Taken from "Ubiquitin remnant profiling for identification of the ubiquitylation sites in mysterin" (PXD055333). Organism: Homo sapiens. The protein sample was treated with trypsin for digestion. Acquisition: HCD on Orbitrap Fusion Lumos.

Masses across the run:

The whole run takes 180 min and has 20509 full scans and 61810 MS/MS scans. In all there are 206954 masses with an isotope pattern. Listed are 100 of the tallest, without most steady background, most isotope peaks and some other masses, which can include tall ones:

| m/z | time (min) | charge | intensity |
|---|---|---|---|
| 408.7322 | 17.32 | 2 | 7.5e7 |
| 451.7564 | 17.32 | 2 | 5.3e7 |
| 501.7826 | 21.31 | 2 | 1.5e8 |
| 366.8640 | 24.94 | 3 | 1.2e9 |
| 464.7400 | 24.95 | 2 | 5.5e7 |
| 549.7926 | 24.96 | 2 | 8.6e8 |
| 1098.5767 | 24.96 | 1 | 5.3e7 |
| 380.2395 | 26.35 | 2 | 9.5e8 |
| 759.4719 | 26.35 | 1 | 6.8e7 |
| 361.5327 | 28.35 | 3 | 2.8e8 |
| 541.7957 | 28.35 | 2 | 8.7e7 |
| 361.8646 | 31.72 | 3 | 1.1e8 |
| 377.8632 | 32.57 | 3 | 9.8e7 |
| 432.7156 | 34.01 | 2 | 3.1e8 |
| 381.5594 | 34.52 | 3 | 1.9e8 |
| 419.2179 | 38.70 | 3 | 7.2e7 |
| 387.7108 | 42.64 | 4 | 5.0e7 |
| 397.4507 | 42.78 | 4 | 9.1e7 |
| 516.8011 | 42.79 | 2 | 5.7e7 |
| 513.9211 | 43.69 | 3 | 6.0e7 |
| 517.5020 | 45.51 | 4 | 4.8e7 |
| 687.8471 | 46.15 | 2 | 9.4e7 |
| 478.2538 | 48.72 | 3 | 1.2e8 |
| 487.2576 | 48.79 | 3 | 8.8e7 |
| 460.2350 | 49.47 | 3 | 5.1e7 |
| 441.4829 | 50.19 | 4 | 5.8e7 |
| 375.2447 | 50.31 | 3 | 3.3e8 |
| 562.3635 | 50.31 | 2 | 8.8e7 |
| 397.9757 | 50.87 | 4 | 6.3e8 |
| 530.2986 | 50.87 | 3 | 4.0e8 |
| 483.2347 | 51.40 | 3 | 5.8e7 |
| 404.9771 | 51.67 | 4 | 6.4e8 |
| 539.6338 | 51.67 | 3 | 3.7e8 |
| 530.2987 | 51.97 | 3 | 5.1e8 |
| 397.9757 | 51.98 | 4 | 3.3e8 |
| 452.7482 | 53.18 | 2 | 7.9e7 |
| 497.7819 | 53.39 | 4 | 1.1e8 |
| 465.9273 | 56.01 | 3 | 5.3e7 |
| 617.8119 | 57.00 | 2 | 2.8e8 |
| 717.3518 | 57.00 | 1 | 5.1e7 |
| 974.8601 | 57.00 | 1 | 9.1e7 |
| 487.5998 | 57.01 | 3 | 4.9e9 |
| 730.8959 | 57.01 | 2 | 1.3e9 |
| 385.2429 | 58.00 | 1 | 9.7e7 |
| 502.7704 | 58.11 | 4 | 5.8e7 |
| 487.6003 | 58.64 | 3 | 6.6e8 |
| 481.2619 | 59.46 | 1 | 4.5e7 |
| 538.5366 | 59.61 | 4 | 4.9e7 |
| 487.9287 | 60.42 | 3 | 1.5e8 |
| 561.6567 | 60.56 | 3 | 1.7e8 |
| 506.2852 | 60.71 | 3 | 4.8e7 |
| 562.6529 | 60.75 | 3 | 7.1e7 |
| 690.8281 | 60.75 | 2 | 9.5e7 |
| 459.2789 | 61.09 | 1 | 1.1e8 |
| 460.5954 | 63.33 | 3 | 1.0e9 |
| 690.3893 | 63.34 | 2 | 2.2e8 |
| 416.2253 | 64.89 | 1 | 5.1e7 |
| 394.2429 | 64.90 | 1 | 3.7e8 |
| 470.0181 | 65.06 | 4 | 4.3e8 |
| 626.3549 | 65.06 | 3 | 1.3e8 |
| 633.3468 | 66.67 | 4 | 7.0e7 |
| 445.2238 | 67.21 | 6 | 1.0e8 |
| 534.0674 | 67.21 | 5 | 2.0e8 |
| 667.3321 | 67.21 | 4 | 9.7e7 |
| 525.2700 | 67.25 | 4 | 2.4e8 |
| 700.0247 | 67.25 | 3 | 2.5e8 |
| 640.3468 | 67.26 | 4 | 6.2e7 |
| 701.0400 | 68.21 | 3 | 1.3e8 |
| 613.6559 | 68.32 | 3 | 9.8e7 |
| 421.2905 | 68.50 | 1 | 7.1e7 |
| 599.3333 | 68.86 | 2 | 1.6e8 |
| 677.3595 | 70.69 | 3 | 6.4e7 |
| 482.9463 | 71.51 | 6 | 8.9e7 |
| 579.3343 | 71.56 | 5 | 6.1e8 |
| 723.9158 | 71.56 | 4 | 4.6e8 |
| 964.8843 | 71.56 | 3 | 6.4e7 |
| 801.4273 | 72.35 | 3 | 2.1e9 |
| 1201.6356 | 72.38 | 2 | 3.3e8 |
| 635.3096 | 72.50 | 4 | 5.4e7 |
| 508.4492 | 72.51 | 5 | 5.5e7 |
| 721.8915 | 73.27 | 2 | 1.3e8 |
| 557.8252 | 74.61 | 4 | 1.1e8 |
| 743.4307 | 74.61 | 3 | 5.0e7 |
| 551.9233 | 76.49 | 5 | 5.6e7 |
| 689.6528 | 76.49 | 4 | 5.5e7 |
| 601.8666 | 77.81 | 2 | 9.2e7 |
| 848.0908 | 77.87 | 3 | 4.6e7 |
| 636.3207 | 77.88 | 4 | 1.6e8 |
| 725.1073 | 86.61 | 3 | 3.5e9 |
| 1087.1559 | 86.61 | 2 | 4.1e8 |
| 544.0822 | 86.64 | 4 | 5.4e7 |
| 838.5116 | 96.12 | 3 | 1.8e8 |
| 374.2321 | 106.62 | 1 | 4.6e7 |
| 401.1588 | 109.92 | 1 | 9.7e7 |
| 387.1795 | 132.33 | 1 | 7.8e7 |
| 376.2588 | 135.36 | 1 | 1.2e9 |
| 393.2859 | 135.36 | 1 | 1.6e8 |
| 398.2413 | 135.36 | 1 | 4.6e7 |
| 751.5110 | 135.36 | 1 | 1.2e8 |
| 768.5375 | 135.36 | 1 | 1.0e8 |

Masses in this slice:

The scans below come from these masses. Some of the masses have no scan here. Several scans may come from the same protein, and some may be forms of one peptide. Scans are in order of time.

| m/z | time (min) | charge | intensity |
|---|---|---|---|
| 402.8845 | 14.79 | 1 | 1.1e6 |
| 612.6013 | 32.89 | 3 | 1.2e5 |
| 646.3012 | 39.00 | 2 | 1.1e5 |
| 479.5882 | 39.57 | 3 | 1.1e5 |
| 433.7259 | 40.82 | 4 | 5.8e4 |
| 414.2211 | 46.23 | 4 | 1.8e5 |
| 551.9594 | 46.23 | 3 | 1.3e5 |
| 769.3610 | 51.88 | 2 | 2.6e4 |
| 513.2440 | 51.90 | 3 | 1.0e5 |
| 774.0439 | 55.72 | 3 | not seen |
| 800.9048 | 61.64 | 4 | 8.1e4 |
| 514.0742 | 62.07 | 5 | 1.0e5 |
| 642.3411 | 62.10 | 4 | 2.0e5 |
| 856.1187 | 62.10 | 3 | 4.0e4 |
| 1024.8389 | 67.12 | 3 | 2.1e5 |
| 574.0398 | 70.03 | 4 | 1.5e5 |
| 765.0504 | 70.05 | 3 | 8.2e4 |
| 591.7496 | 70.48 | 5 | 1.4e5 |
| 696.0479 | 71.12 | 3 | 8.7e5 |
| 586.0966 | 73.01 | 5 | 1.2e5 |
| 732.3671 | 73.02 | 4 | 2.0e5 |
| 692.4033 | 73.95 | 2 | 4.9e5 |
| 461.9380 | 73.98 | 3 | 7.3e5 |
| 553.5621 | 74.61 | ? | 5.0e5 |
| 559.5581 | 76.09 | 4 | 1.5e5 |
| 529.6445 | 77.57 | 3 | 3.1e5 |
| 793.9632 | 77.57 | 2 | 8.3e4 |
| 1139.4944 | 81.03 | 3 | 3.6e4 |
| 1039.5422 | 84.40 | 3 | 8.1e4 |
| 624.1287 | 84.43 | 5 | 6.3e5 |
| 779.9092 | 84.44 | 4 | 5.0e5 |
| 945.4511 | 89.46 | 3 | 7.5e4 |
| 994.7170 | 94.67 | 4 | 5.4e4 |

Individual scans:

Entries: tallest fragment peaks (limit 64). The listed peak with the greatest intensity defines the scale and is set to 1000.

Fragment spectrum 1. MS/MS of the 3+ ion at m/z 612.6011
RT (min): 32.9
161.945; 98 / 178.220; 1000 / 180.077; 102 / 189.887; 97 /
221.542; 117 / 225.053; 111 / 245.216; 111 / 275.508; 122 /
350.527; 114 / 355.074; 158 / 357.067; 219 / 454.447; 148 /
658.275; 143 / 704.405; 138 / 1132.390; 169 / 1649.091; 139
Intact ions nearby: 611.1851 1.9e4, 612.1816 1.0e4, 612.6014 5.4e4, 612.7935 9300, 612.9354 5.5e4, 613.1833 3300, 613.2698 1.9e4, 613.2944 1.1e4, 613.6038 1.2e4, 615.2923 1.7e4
Plausible peptides: {"RAAEDDEDDDVDTK[GG]K": "uncertain", "RAAEDDEDDDVDTKK[GG]": "outside chance"}
Positional isomers that this scan does not fully resolve.
Protein: Prothymosin alpha (PTMA, P06454), if the peptide is right
Labelled peaks for the leading candidate: b10 at 1132.390, b6 at 658.275, y5 at 704.405

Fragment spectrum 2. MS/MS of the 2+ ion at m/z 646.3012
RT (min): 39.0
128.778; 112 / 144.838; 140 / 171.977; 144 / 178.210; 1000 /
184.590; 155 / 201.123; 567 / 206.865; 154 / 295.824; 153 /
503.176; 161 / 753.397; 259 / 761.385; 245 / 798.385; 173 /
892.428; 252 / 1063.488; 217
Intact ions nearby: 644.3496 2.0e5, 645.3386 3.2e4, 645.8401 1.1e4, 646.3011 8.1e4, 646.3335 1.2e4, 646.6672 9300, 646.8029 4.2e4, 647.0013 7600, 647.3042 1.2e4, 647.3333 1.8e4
Plausible peptides: {"DLGNMEENK[GG]K": "favoured", "DLGNMEENKK[GG]": "outside chance"}
Positional isomers that this scan does not fully resolve.
Protein: CD166 antigen (ALCAM, Q13740)
Labelled peaks for the leading candidate: a2 at 201.123, y6 at 892.428, y5 at 761.385, y8 at 1063.488

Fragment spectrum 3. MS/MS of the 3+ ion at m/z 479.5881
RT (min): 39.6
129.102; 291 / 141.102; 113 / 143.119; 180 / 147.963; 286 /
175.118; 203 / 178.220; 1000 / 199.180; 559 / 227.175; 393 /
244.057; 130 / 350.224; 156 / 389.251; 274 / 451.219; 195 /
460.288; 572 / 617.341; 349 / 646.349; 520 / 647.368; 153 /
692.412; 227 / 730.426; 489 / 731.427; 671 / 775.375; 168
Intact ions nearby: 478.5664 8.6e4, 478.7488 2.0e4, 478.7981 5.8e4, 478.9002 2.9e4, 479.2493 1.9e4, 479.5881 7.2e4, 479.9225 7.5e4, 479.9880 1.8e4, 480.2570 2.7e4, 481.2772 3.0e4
Plausible peptides: {"KGK[GG]FSEGEATLR": "favoured", "K[GG]GKFSEGEATLR": "outside chance"}
Positional isomers that this scan does not fully resolve.
Protein: Glutamine--tRNA ligase (QARS1, P47897)
Labelled peaks for the leading candidate: y4 at 460.288, y6 at 646.349, y3 at 389.251, y1 at 175.118

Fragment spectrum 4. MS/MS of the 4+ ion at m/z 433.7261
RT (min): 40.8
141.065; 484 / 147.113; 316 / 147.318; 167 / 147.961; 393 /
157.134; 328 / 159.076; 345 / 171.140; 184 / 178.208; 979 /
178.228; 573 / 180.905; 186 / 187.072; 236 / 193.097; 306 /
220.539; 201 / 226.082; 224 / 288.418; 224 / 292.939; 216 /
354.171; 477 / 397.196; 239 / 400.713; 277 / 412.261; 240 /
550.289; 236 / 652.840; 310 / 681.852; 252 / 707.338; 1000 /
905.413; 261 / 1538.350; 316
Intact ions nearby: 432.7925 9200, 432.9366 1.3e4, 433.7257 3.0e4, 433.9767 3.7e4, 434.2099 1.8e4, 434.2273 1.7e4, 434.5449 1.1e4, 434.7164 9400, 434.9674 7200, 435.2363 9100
Plausible peptides: {"GEALK[GG]FHKPGENYK": "outside chance", "GEALKFHK[GG]PGENYK": "outside chance"}
Positional isomers that this scan does not fully resolve.
Protein: Glutamine--tRNA ligase (QARS1, P47897), if the peptide is right
Labelled peaks for the leading candidate: y6 at 707.338, y6 2+ at 354.171, a2 at 159.076, y1 at 147.113, b2 at 187.072

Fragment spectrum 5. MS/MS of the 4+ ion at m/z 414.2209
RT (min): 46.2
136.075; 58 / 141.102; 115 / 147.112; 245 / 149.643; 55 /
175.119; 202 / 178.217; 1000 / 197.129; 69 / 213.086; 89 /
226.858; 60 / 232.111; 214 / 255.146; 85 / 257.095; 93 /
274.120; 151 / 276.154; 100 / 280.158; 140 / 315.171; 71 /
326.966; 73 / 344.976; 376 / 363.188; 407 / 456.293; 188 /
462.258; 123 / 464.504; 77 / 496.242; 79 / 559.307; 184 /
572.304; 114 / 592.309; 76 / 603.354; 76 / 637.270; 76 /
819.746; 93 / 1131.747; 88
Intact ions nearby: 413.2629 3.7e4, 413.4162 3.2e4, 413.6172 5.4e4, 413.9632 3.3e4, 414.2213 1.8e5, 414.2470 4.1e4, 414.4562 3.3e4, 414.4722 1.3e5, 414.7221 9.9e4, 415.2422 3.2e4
Plausible peptides: {"LC[Carbamidomethyl]VLHEK[GG]TPVSEK": "secure"}
Protein: Albumin (ALB, P02769, Bos taurus), a common contaminant
Labelled peaks: y3 at 363.188, y1 at 147.112, y5 at 559.307, b2 at 274.120, y5 2+ at 280.158, y4 at 462.258, y2 at 276.154

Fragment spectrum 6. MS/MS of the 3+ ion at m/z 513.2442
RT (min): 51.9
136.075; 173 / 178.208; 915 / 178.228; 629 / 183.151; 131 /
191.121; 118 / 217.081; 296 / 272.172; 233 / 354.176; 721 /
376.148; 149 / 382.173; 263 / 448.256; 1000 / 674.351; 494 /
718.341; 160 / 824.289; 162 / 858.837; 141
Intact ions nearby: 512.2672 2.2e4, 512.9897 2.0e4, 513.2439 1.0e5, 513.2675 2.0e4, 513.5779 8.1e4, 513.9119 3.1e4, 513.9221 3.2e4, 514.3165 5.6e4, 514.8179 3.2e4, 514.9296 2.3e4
Plausible peptides: {"TDFK[GG]EEPEPGFK": "probable"}
Protein: Glutamine--tRNA ligase (QARS1, P47897)
Labelled peaks: y4 at 448.256, y6 at 674.351, b2 at 217.081

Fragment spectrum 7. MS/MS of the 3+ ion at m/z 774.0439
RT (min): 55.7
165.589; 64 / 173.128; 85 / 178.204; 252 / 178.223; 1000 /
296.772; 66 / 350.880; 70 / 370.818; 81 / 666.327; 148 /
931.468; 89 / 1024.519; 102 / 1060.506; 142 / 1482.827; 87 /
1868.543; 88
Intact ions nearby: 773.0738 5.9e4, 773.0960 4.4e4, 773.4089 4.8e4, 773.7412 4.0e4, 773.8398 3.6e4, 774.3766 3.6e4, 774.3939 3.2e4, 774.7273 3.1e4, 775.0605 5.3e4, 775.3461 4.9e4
Plausible peptides: {"TVEEEDQIFLDGQENK[GG]RR": "uncertain"}
Protein: Nuclear envelope pore membrane protein POM 121 (POM121, Q96HA1) (or a close relative), if the peptide is right
Labelled peaks: y16 2+ at 1060.506, y14 2+ at 931.468, a2 at 173.128

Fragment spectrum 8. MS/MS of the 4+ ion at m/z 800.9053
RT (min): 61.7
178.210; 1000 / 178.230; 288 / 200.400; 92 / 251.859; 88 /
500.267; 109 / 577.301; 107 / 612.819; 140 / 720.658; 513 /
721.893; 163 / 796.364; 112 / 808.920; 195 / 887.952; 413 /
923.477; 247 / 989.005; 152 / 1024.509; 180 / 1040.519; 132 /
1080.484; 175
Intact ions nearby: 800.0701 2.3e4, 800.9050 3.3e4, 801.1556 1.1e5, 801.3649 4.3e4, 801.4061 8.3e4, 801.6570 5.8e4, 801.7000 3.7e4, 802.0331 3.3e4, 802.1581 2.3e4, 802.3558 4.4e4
Plausible peptides: {"QEIQEGQINIAMASASSPASSGGSGKLPSRK[GG]": "outside chance", "QEIQEGQINIAMASASSPASSGGSGK[GG]LPSRK": "outside chance"}
Positional isomers that this scan does not fully resolve.
Protein: BRCA1-associated protein (BRAP, Q7Z569), if the peptide is right
Labelled peaks for the leading candidate: y18 2+ at 887.952, y19 2+ at 923.477, y16 2+ at 808.920, y21 2+ at 1024.509, y14 2+ at 721.893, y20 2+ at 989.005, b9 at 1040.519

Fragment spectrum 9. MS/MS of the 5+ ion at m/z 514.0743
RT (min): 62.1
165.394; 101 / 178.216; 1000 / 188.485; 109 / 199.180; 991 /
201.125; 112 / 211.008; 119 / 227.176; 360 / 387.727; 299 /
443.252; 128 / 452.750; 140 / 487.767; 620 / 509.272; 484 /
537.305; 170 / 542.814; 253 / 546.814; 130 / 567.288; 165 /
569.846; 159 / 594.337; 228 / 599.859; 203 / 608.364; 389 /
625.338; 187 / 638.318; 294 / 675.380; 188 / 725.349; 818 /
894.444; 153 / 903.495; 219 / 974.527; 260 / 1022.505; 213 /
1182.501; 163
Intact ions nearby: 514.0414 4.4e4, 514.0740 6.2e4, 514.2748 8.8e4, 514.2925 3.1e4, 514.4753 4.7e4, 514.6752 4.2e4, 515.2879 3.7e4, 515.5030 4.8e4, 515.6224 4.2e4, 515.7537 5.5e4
Plausible peptides: {"IIGAK[GG]DHASIQMNVAEVDKVTGR": "probable"}
Protein: Small ribosomal subunit protein eS21 (RPS21, P63220)
Labelled peaks: a2 at 199.180, y9 2+ at 487.767, b2 at 227.176, y7 2+ at 387.727, y9 at 974.527, y8 at 903.495, y6 at 675.380, y10 2+ at 537.305

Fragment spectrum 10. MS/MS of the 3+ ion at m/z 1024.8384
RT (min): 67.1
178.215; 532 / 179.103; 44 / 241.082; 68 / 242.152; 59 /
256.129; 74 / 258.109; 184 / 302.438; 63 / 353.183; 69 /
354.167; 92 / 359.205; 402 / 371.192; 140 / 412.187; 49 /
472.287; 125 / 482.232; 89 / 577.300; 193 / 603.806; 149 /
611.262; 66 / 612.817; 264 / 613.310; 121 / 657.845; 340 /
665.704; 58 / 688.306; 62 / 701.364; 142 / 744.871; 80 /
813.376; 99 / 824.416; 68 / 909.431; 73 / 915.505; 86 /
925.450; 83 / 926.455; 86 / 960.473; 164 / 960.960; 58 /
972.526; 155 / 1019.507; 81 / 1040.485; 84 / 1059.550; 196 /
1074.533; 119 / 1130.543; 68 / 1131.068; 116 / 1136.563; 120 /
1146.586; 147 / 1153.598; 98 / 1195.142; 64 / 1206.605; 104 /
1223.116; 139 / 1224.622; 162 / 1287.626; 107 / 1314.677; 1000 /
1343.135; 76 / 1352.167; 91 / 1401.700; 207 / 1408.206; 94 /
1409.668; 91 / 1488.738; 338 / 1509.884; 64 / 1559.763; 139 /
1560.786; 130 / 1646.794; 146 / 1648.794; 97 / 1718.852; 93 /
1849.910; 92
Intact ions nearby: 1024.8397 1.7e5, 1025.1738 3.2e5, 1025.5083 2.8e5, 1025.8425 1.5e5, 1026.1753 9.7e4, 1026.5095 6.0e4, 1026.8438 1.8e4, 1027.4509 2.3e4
Plausible peptides: {"QEIQEGQINIAMASASSPASSGGSGK[GG]LPSR": "secure"}
Protein: BRCA1-associated protein (BRAP, Q7Z569)
Labelled peaks: y13 at 1314.677, y3 at 359.205, y13 2+ at 657.845, y15 at 1488.738, y14 at 1401.700, y10 at 1059.550, b2 at 258.109, y20 2+ at 960.473, b11 at 1224.622, y9 at 972.526, y11 at 1146.586, y17 at 1646.794, y14 2+ at 701.364, b3 at 371.192, y16 at 1559.763, y25 2+ at 1223.116, y4 at 472.287, b10-NH3 at 1136.563, y26 2+ at 1287.626, b11-H2O at 1206.605, b7 at 813.376, b10 at 1153.598, y28 2+ at 1408.206, b3-NH3 at 354.167, b13-NH3 at 1409.668, b4-NH3 at 482.232, y8 at 915.505, b8 at 926.455, b9 at 1040.485, y15 2+ at 744.871, y27-NH3 2+ at 1343.135, SPA internal at 256.129, b8-NH3 at 909.431, b3-H2O at 353.183, b2-NH3 at 241.082, b5-NH3 at 611.262, IQ internal at 242.152

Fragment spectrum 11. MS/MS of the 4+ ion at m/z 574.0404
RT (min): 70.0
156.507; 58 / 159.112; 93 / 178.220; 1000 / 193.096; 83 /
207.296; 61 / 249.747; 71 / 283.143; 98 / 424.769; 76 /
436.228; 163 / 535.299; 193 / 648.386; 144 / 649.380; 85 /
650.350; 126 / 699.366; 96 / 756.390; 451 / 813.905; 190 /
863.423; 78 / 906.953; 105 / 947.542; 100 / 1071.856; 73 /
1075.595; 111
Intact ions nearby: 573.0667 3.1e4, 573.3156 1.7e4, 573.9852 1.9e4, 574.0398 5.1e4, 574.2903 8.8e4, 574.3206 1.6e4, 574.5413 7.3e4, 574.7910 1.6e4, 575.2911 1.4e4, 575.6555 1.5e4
Plausible peptides: {"LGYFSVDPDSHQGK[GG]LVFNR": "secure"}
Protein: Glutamine--tRNA ligase (QARS1, P47897)
Labelled peaks: y12 2+ at 756.390, y4 at 535.299, y13 2+ at 813.905, y3 at 436.228, y5 at 648.386, y10 2+ at 650.350, y8 at 1075.595, y15 2+ at 906.953, y7 at 947.542

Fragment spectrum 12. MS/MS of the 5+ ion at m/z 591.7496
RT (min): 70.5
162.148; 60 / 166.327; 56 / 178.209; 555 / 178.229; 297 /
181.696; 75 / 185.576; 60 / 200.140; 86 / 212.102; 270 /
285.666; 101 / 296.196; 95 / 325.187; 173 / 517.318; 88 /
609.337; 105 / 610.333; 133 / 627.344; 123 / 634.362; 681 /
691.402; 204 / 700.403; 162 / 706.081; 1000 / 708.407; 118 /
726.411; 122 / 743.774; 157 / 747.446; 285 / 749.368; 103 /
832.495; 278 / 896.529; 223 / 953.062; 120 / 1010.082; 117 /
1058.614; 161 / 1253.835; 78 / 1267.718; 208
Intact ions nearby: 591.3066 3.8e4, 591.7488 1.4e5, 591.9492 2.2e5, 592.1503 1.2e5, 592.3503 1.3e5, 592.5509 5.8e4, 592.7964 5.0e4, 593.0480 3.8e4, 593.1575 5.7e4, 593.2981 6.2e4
Plausible peptides: {"VTIAQGGVLPNIQAVLLPK[GG]KTESHKAK": "outside chance", "VTIAQGGVLPNIQAVLLPKKTESHK[GG]AK": "outside chance", "VTIAQGGVLPNIQAVLLPKK[GG]TESHKAK": "outside chance"}
Positional isomers that this scan does not fully resolve.
Protein: Histone H2A type 2-C (H2AC20, Q16777)
Labelled peaks for the leading candidate: y18 3+ at 706.081, y10 2+ at 634.362, y12 2+ at 747.446, y14 2+ at 832.495, PN internal at 212.102, y15 2+ at 896.529, y10 at 1267.718, LPN internal at 325.187, y18 2+ at 1058.614, y19 3+ at 743.774, b7 at 627.344, b8 at 726.411, y16 2+ at 953.062, b8-H2O at 708.407, y17 2+ at 1010.082, b7-H2O at 609.337, b3-H2O at 296.196, y2-H2O at 200.140

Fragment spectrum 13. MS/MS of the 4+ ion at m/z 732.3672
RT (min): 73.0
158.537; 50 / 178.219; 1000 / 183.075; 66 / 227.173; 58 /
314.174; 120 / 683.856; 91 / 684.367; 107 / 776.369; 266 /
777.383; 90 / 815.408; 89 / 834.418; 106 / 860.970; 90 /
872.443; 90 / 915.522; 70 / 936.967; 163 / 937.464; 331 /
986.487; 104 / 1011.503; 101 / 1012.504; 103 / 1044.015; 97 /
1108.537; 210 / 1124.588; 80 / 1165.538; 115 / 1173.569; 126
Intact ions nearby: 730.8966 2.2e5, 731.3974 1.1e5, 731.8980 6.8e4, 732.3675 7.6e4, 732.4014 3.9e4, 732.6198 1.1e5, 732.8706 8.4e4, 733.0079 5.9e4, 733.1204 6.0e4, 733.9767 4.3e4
Plausible peptides: {"EALLGVQEDVDEYVK[GG]LGHEEQQKR": "probable"}
Protein: Reticulocalbin-2 (RCN2, Q14257)
Labelled peaks: b9-H2O at 937.464, y17 2+ at 1108.537, y14 2+ at 936.967, b3 at 314.174, y15 2+ at 986.487, y8 iso1 at 1012.504, y8 at 1011.503, y16 2+ at 1044.015, y10 2+ at 683.856, y9 at 1124.588, b2-H2O at 183.075

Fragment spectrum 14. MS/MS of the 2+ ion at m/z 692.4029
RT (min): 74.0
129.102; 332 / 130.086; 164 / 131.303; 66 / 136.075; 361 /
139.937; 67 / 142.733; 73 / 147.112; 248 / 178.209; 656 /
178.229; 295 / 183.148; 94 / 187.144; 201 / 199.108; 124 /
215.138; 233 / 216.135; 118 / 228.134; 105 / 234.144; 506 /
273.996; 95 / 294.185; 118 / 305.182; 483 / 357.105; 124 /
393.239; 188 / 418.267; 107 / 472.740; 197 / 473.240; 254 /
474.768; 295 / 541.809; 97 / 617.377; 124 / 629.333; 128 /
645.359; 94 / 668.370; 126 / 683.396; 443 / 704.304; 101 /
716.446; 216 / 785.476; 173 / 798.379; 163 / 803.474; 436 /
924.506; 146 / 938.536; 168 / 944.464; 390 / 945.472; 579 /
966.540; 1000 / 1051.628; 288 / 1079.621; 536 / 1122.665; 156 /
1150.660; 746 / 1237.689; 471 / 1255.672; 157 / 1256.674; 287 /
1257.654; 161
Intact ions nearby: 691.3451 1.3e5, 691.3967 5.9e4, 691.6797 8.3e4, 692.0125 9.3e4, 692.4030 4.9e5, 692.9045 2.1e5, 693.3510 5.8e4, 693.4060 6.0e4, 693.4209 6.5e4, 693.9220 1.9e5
Plausible peptides: {"RLSFLVSYIASK": "secure"}
Protein: Glutamine--tRNA ligase (QARS1, P47897)
Labelled peaks: b8 at 966.540, b10 at 1150.660, b9 at 1079.621, y2 at 234.144, y3 at 305.182, b11 at 1237.689, precursor-H2O 2+ at 683.396, b7 at 803.474, imm(Y) at 136.075, y1-H2O at 129.102, b8-H2O 2+ at 474.768, a9 at 1051.628, y1 at 147.112, b6 at 716.446, b7-H2O 2+ at 393.239, b7-H2O at 785.476, y1-NH3 at 130.086, a10 at 1122.665, y6 at 668.370, b5 at 617.377, y2-H2O at 216.135, y4 at 418.267

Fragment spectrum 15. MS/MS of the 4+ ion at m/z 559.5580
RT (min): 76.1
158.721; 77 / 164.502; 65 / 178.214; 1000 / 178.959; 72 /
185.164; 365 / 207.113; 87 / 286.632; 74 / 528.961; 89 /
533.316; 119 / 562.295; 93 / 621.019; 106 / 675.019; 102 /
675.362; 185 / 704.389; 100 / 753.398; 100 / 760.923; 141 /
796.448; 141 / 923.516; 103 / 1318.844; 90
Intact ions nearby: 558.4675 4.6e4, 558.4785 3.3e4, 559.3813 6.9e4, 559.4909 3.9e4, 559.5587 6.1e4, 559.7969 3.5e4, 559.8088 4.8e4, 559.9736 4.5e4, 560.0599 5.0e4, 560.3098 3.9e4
Plausible peptides: {"LVSSEQALK[GG]ELGLAEHQLR": "probable"}
Protein: Integrator complex subunit 11 (INTS11, Q5TA45)
Labelled peaks: a2 at 185.164, y13 2+ at 796.448, y12 2+ at 760.923, y8 at 923.516, y17 3+ at 675.019, y6 at 753.398, y11 2+ at 704.389

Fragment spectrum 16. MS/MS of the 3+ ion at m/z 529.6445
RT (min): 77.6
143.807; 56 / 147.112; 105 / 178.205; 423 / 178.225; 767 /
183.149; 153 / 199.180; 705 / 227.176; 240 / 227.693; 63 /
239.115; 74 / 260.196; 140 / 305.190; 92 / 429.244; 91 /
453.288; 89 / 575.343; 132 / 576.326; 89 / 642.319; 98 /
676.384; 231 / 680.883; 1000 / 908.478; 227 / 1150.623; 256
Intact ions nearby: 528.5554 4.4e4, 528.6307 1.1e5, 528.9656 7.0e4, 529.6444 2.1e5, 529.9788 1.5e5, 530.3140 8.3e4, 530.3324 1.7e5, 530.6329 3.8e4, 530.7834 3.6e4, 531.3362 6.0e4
Plausible peptides: {"LIPLK[GG]TMTSDILK": "secure"}
Protein: Mitotic spindle assembly checkpoint protein MAD2B (MAD2L2, Q9UI95)
Labelled peaks: y11 2+ at 680.883, a2 at 199.180, y9 at 1150.623, b2 at 227.176, y6 at 676.384, y8 at 908.478, y2 at 260.196, y5 at 575.343, y1 at 147.112

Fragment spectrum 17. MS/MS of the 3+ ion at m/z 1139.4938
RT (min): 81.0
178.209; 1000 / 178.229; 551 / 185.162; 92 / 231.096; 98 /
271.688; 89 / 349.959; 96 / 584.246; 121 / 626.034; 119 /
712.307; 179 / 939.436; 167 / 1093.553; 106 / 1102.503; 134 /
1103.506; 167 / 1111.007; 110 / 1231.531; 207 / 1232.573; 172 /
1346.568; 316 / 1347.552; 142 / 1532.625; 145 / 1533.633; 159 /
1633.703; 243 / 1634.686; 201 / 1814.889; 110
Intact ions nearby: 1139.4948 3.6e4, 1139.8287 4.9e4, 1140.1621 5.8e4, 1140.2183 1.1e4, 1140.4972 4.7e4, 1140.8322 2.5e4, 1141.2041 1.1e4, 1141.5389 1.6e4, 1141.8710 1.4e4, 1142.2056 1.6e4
Plausible peptides: {"QQFVEYDK[GG]NSDDTVTWDEYNIQMYDR": "probable"}
Protein: Reticulocalbin-2 (RCN2, Q14257)
Labelled peaks: y10 at 1346.568, y12 at 1633.703, y9 at 1231.531, y5 at 712.307, y8 iso1 at 1103.506, y7 at 939.436, y11 iso1 at 1533.633, y11 at 1532.625, y8 at 1102.503, y4 at 584.246

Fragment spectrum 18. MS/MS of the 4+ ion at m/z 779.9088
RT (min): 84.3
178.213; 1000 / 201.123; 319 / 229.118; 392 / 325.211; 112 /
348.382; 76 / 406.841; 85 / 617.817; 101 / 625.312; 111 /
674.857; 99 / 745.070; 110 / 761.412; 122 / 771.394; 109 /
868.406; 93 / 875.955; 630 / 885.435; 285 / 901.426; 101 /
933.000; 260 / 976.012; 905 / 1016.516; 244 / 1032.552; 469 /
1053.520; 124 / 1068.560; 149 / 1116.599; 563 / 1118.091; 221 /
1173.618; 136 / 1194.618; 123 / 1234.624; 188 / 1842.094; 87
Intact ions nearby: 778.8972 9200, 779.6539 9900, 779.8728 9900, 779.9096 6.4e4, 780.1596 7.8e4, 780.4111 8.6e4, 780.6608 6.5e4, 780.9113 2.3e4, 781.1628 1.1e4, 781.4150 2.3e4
Plausible peptides: {"VELSDVQNPAISITENVLHFK[GG]AQGHGAK": "probable"}
Protein: Very-long-chain (3R)-3-hydroxyacyl-CoA dehydratase 3 (HACD3, Q9P035)
Labelled peaks: y17 2+ at 976.012, y15 2+ at 875.955, y20 2+ at 1116.599, y18 2+ at 1032.552, b2 at 229.118, a2 at 201.123, b8 at 885.435, y21 2+ at 1173.618, b10 at 1053.520, y10 at 1194.618, b6-H2O at 625.312, b7 at 771.394, b8-NH3 at 868.406

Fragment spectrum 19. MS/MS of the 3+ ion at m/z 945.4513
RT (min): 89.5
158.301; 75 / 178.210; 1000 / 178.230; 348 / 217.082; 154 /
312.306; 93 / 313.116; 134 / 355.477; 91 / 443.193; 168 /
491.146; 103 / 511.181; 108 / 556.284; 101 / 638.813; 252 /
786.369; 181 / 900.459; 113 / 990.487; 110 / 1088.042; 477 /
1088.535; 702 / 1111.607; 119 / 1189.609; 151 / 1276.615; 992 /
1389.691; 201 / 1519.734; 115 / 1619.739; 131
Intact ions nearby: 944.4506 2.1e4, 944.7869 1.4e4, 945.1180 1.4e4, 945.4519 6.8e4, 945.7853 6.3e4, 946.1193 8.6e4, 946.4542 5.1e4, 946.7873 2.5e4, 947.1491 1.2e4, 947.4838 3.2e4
Plausible peptides: {"SEDGASLPVMDLTELPK[GG]C[Carbamidomethyl]TVC[Carbamidomethyl]LER": "uncertain"}
Protein: BRCA1-associated protein (BRAP, Q7Z569), if the peptide is right
Labelled peaks: y9 at 1276.615, y17 2+ iso1 at 1088.535, y17 2+ at 1088.042, y9 2+ at 638.813, y10 at 1389.691, PVMD internal at 443.193, b2 at 217.082, PVMDL internal at 556.284

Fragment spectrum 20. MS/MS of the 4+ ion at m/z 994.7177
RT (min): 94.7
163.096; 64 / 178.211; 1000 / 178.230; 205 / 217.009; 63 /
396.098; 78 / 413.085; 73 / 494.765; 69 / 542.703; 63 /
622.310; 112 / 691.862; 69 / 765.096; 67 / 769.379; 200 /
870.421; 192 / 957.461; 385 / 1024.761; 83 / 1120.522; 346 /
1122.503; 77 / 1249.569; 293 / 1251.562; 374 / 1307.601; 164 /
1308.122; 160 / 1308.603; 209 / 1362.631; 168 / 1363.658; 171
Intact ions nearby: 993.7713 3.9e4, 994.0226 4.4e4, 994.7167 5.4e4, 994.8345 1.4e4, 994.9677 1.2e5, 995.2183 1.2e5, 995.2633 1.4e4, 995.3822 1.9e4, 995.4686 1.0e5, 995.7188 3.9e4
Plausible peptides: {"DSSVGK[GG]MIGQATAADQEKNPEGDGLLEYSTFNFWR": "uncertain"}
Protein: Protein AF1q (MLLT11, Q13015), if the peptide is right
Labelled peaks: y7 at 957.461, y8 at 1120.522, y9 at 1249.569, y22 2+ at 1308.603, y5 at 769.379, y6 at 870.421, y10 at 1362.631, b25 2+ at 1307.601, y4 at 622.310

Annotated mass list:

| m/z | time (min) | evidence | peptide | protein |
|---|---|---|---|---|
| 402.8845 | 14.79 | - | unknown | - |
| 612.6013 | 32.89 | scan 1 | RAAEDDEDDDVDTK[GG]K (uncertain) | PTMA, if the peptide is right |
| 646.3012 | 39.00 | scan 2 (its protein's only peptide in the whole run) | DLGNMEENK[GG]K (site uncertain) | ALCAM (rests on one peptide) |
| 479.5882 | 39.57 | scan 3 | KGK[GG]FSEGEATLR (site uncertain) | QARS1 |
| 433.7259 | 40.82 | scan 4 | GEALK[GG]FHKPGENYK (only a guess) | QARS1, if the peptide is right |
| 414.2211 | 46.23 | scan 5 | LC[Carbamidomethyl]VLHEK[GG]TPVSEK | ALB of Bos taurus, a contaminant |
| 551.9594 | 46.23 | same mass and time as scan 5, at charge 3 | LC[Carbamidomethyl]VLHEK[GG]TPVSEK | ALB of Bos taurus, a contaminant |
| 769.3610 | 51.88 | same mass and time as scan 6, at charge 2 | TDFK[GG]EEPEPGFK | QARS1 |
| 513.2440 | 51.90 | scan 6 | TDFK[GG]EEPEPGFK | QARS1 |
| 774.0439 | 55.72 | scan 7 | TVEEEDQIFLDGQENK[GG]RR (uncertain) | POM121 (or a close relative), if the peptide is right |
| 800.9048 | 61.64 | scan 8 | QEIQEGQINIAMASASSPASSGGSGKLPSRK[GG] (only a guess) | BRAP, if the peptide is right |
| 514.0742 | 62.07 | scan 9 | IIGAK[GG]DHASIQMNVAEVDKVTGR | RPS21 |
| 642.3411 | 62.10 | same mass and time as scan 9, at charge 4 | IIGAK[GG]DHASIQMNVAEVDKVTGR | RPS21 |
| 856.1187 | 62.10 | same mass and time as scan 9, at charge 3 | IIGAK[GG]DHASIQMNVAEVDKVTGR | RPS21 |
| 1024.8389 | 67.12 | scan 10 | QEIQEGQINIAMASASSPASSGGSGK[GG]LPSR | BRAP |
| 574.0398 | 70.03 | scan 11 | LGYFSVDPDSHQGK[GG]LVFNR | QARS1 |
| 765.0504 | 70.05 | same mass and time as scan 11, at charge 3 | LGYFSVDPDSHQGK[GG]LVFNR | QARS1 |
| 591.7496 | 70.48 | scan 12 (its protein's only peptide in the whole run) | VTIAQGGVLPNIQAVLLPK[GG]KTESHKAK (site uncertain) | H2AC20 (rests on one peptide) |
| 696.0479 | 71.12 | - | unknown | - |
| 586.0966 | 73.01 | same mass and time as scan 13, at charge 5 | EALLGVQEDVDEYVK[GG]LGHEEQQKR | RCN2 |
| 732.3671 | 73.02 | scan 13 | EALLGVQEDVDEYVK[GG]LGHEEQQKR | RCN2 |
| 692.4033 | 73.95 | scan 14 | RLSFLVSYIASK | QARS1 |
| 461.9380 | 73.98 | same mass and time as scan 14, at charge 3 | RLSFLVSYIASK | QARS1 |
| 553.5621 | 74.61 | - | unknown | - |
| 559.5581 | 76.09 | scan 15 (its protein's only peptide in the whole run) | LVSSEQALK[GG]ELGLAEHQLR | INTS11 (rests on one peptide) |
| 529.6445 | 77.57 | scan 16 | LIPLK[GG]TMTSDILK | MAD2L2 |
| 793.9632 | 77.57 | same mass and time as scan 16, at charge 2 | LIPLK[GG]TMTSDILK | MAD2L2 |
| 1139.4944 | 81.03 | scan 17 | QQFVEYDK[GG]NSDDTVTWDEYNIQMYDR | RCN2 |
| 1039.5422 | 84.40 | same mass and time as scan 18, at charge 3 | VELSDVQNPAISITENVLHFK[GG]AQGHGAK | HACD3 |
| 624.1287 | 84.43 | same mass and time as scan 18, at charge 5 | VELSDVQNPAISITENVLHFK[GG]AQGHGAK | HACD3 |
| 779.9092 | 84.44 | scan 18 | VELSDVQNPAISITENVLHFK[GG]AQGHGAK | HACD3 |
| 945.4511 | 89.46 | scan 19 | SEDGASLPVMDLTELPK[GG]C[Carbamidomethyl]TVC[Carbamidomethyl]LER (uncertain) | BRAP, if the peptide is right |
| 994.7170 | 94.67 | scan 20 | DSSVGK[GG]MIGQATAADQEKNPEGDGLLEYSTFNFWR (uncertain) | MLLT11, if the peptide is right |

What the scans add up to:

- Scans 3, 6, 11 and 14: 4 peptides of Glutamine--tRNA ligase (QARS1, P47897). These scans cover residues 68-79, 392-403, 617-628 and 746-764 of its 775 residues. Scan 4 may belong here too.
- Scans 13 and 17: 2 peptides of Reticulocalbin-2 (RCN2, Q14257). These scans cover residues 42-65 and 104-129 of its 317 residues.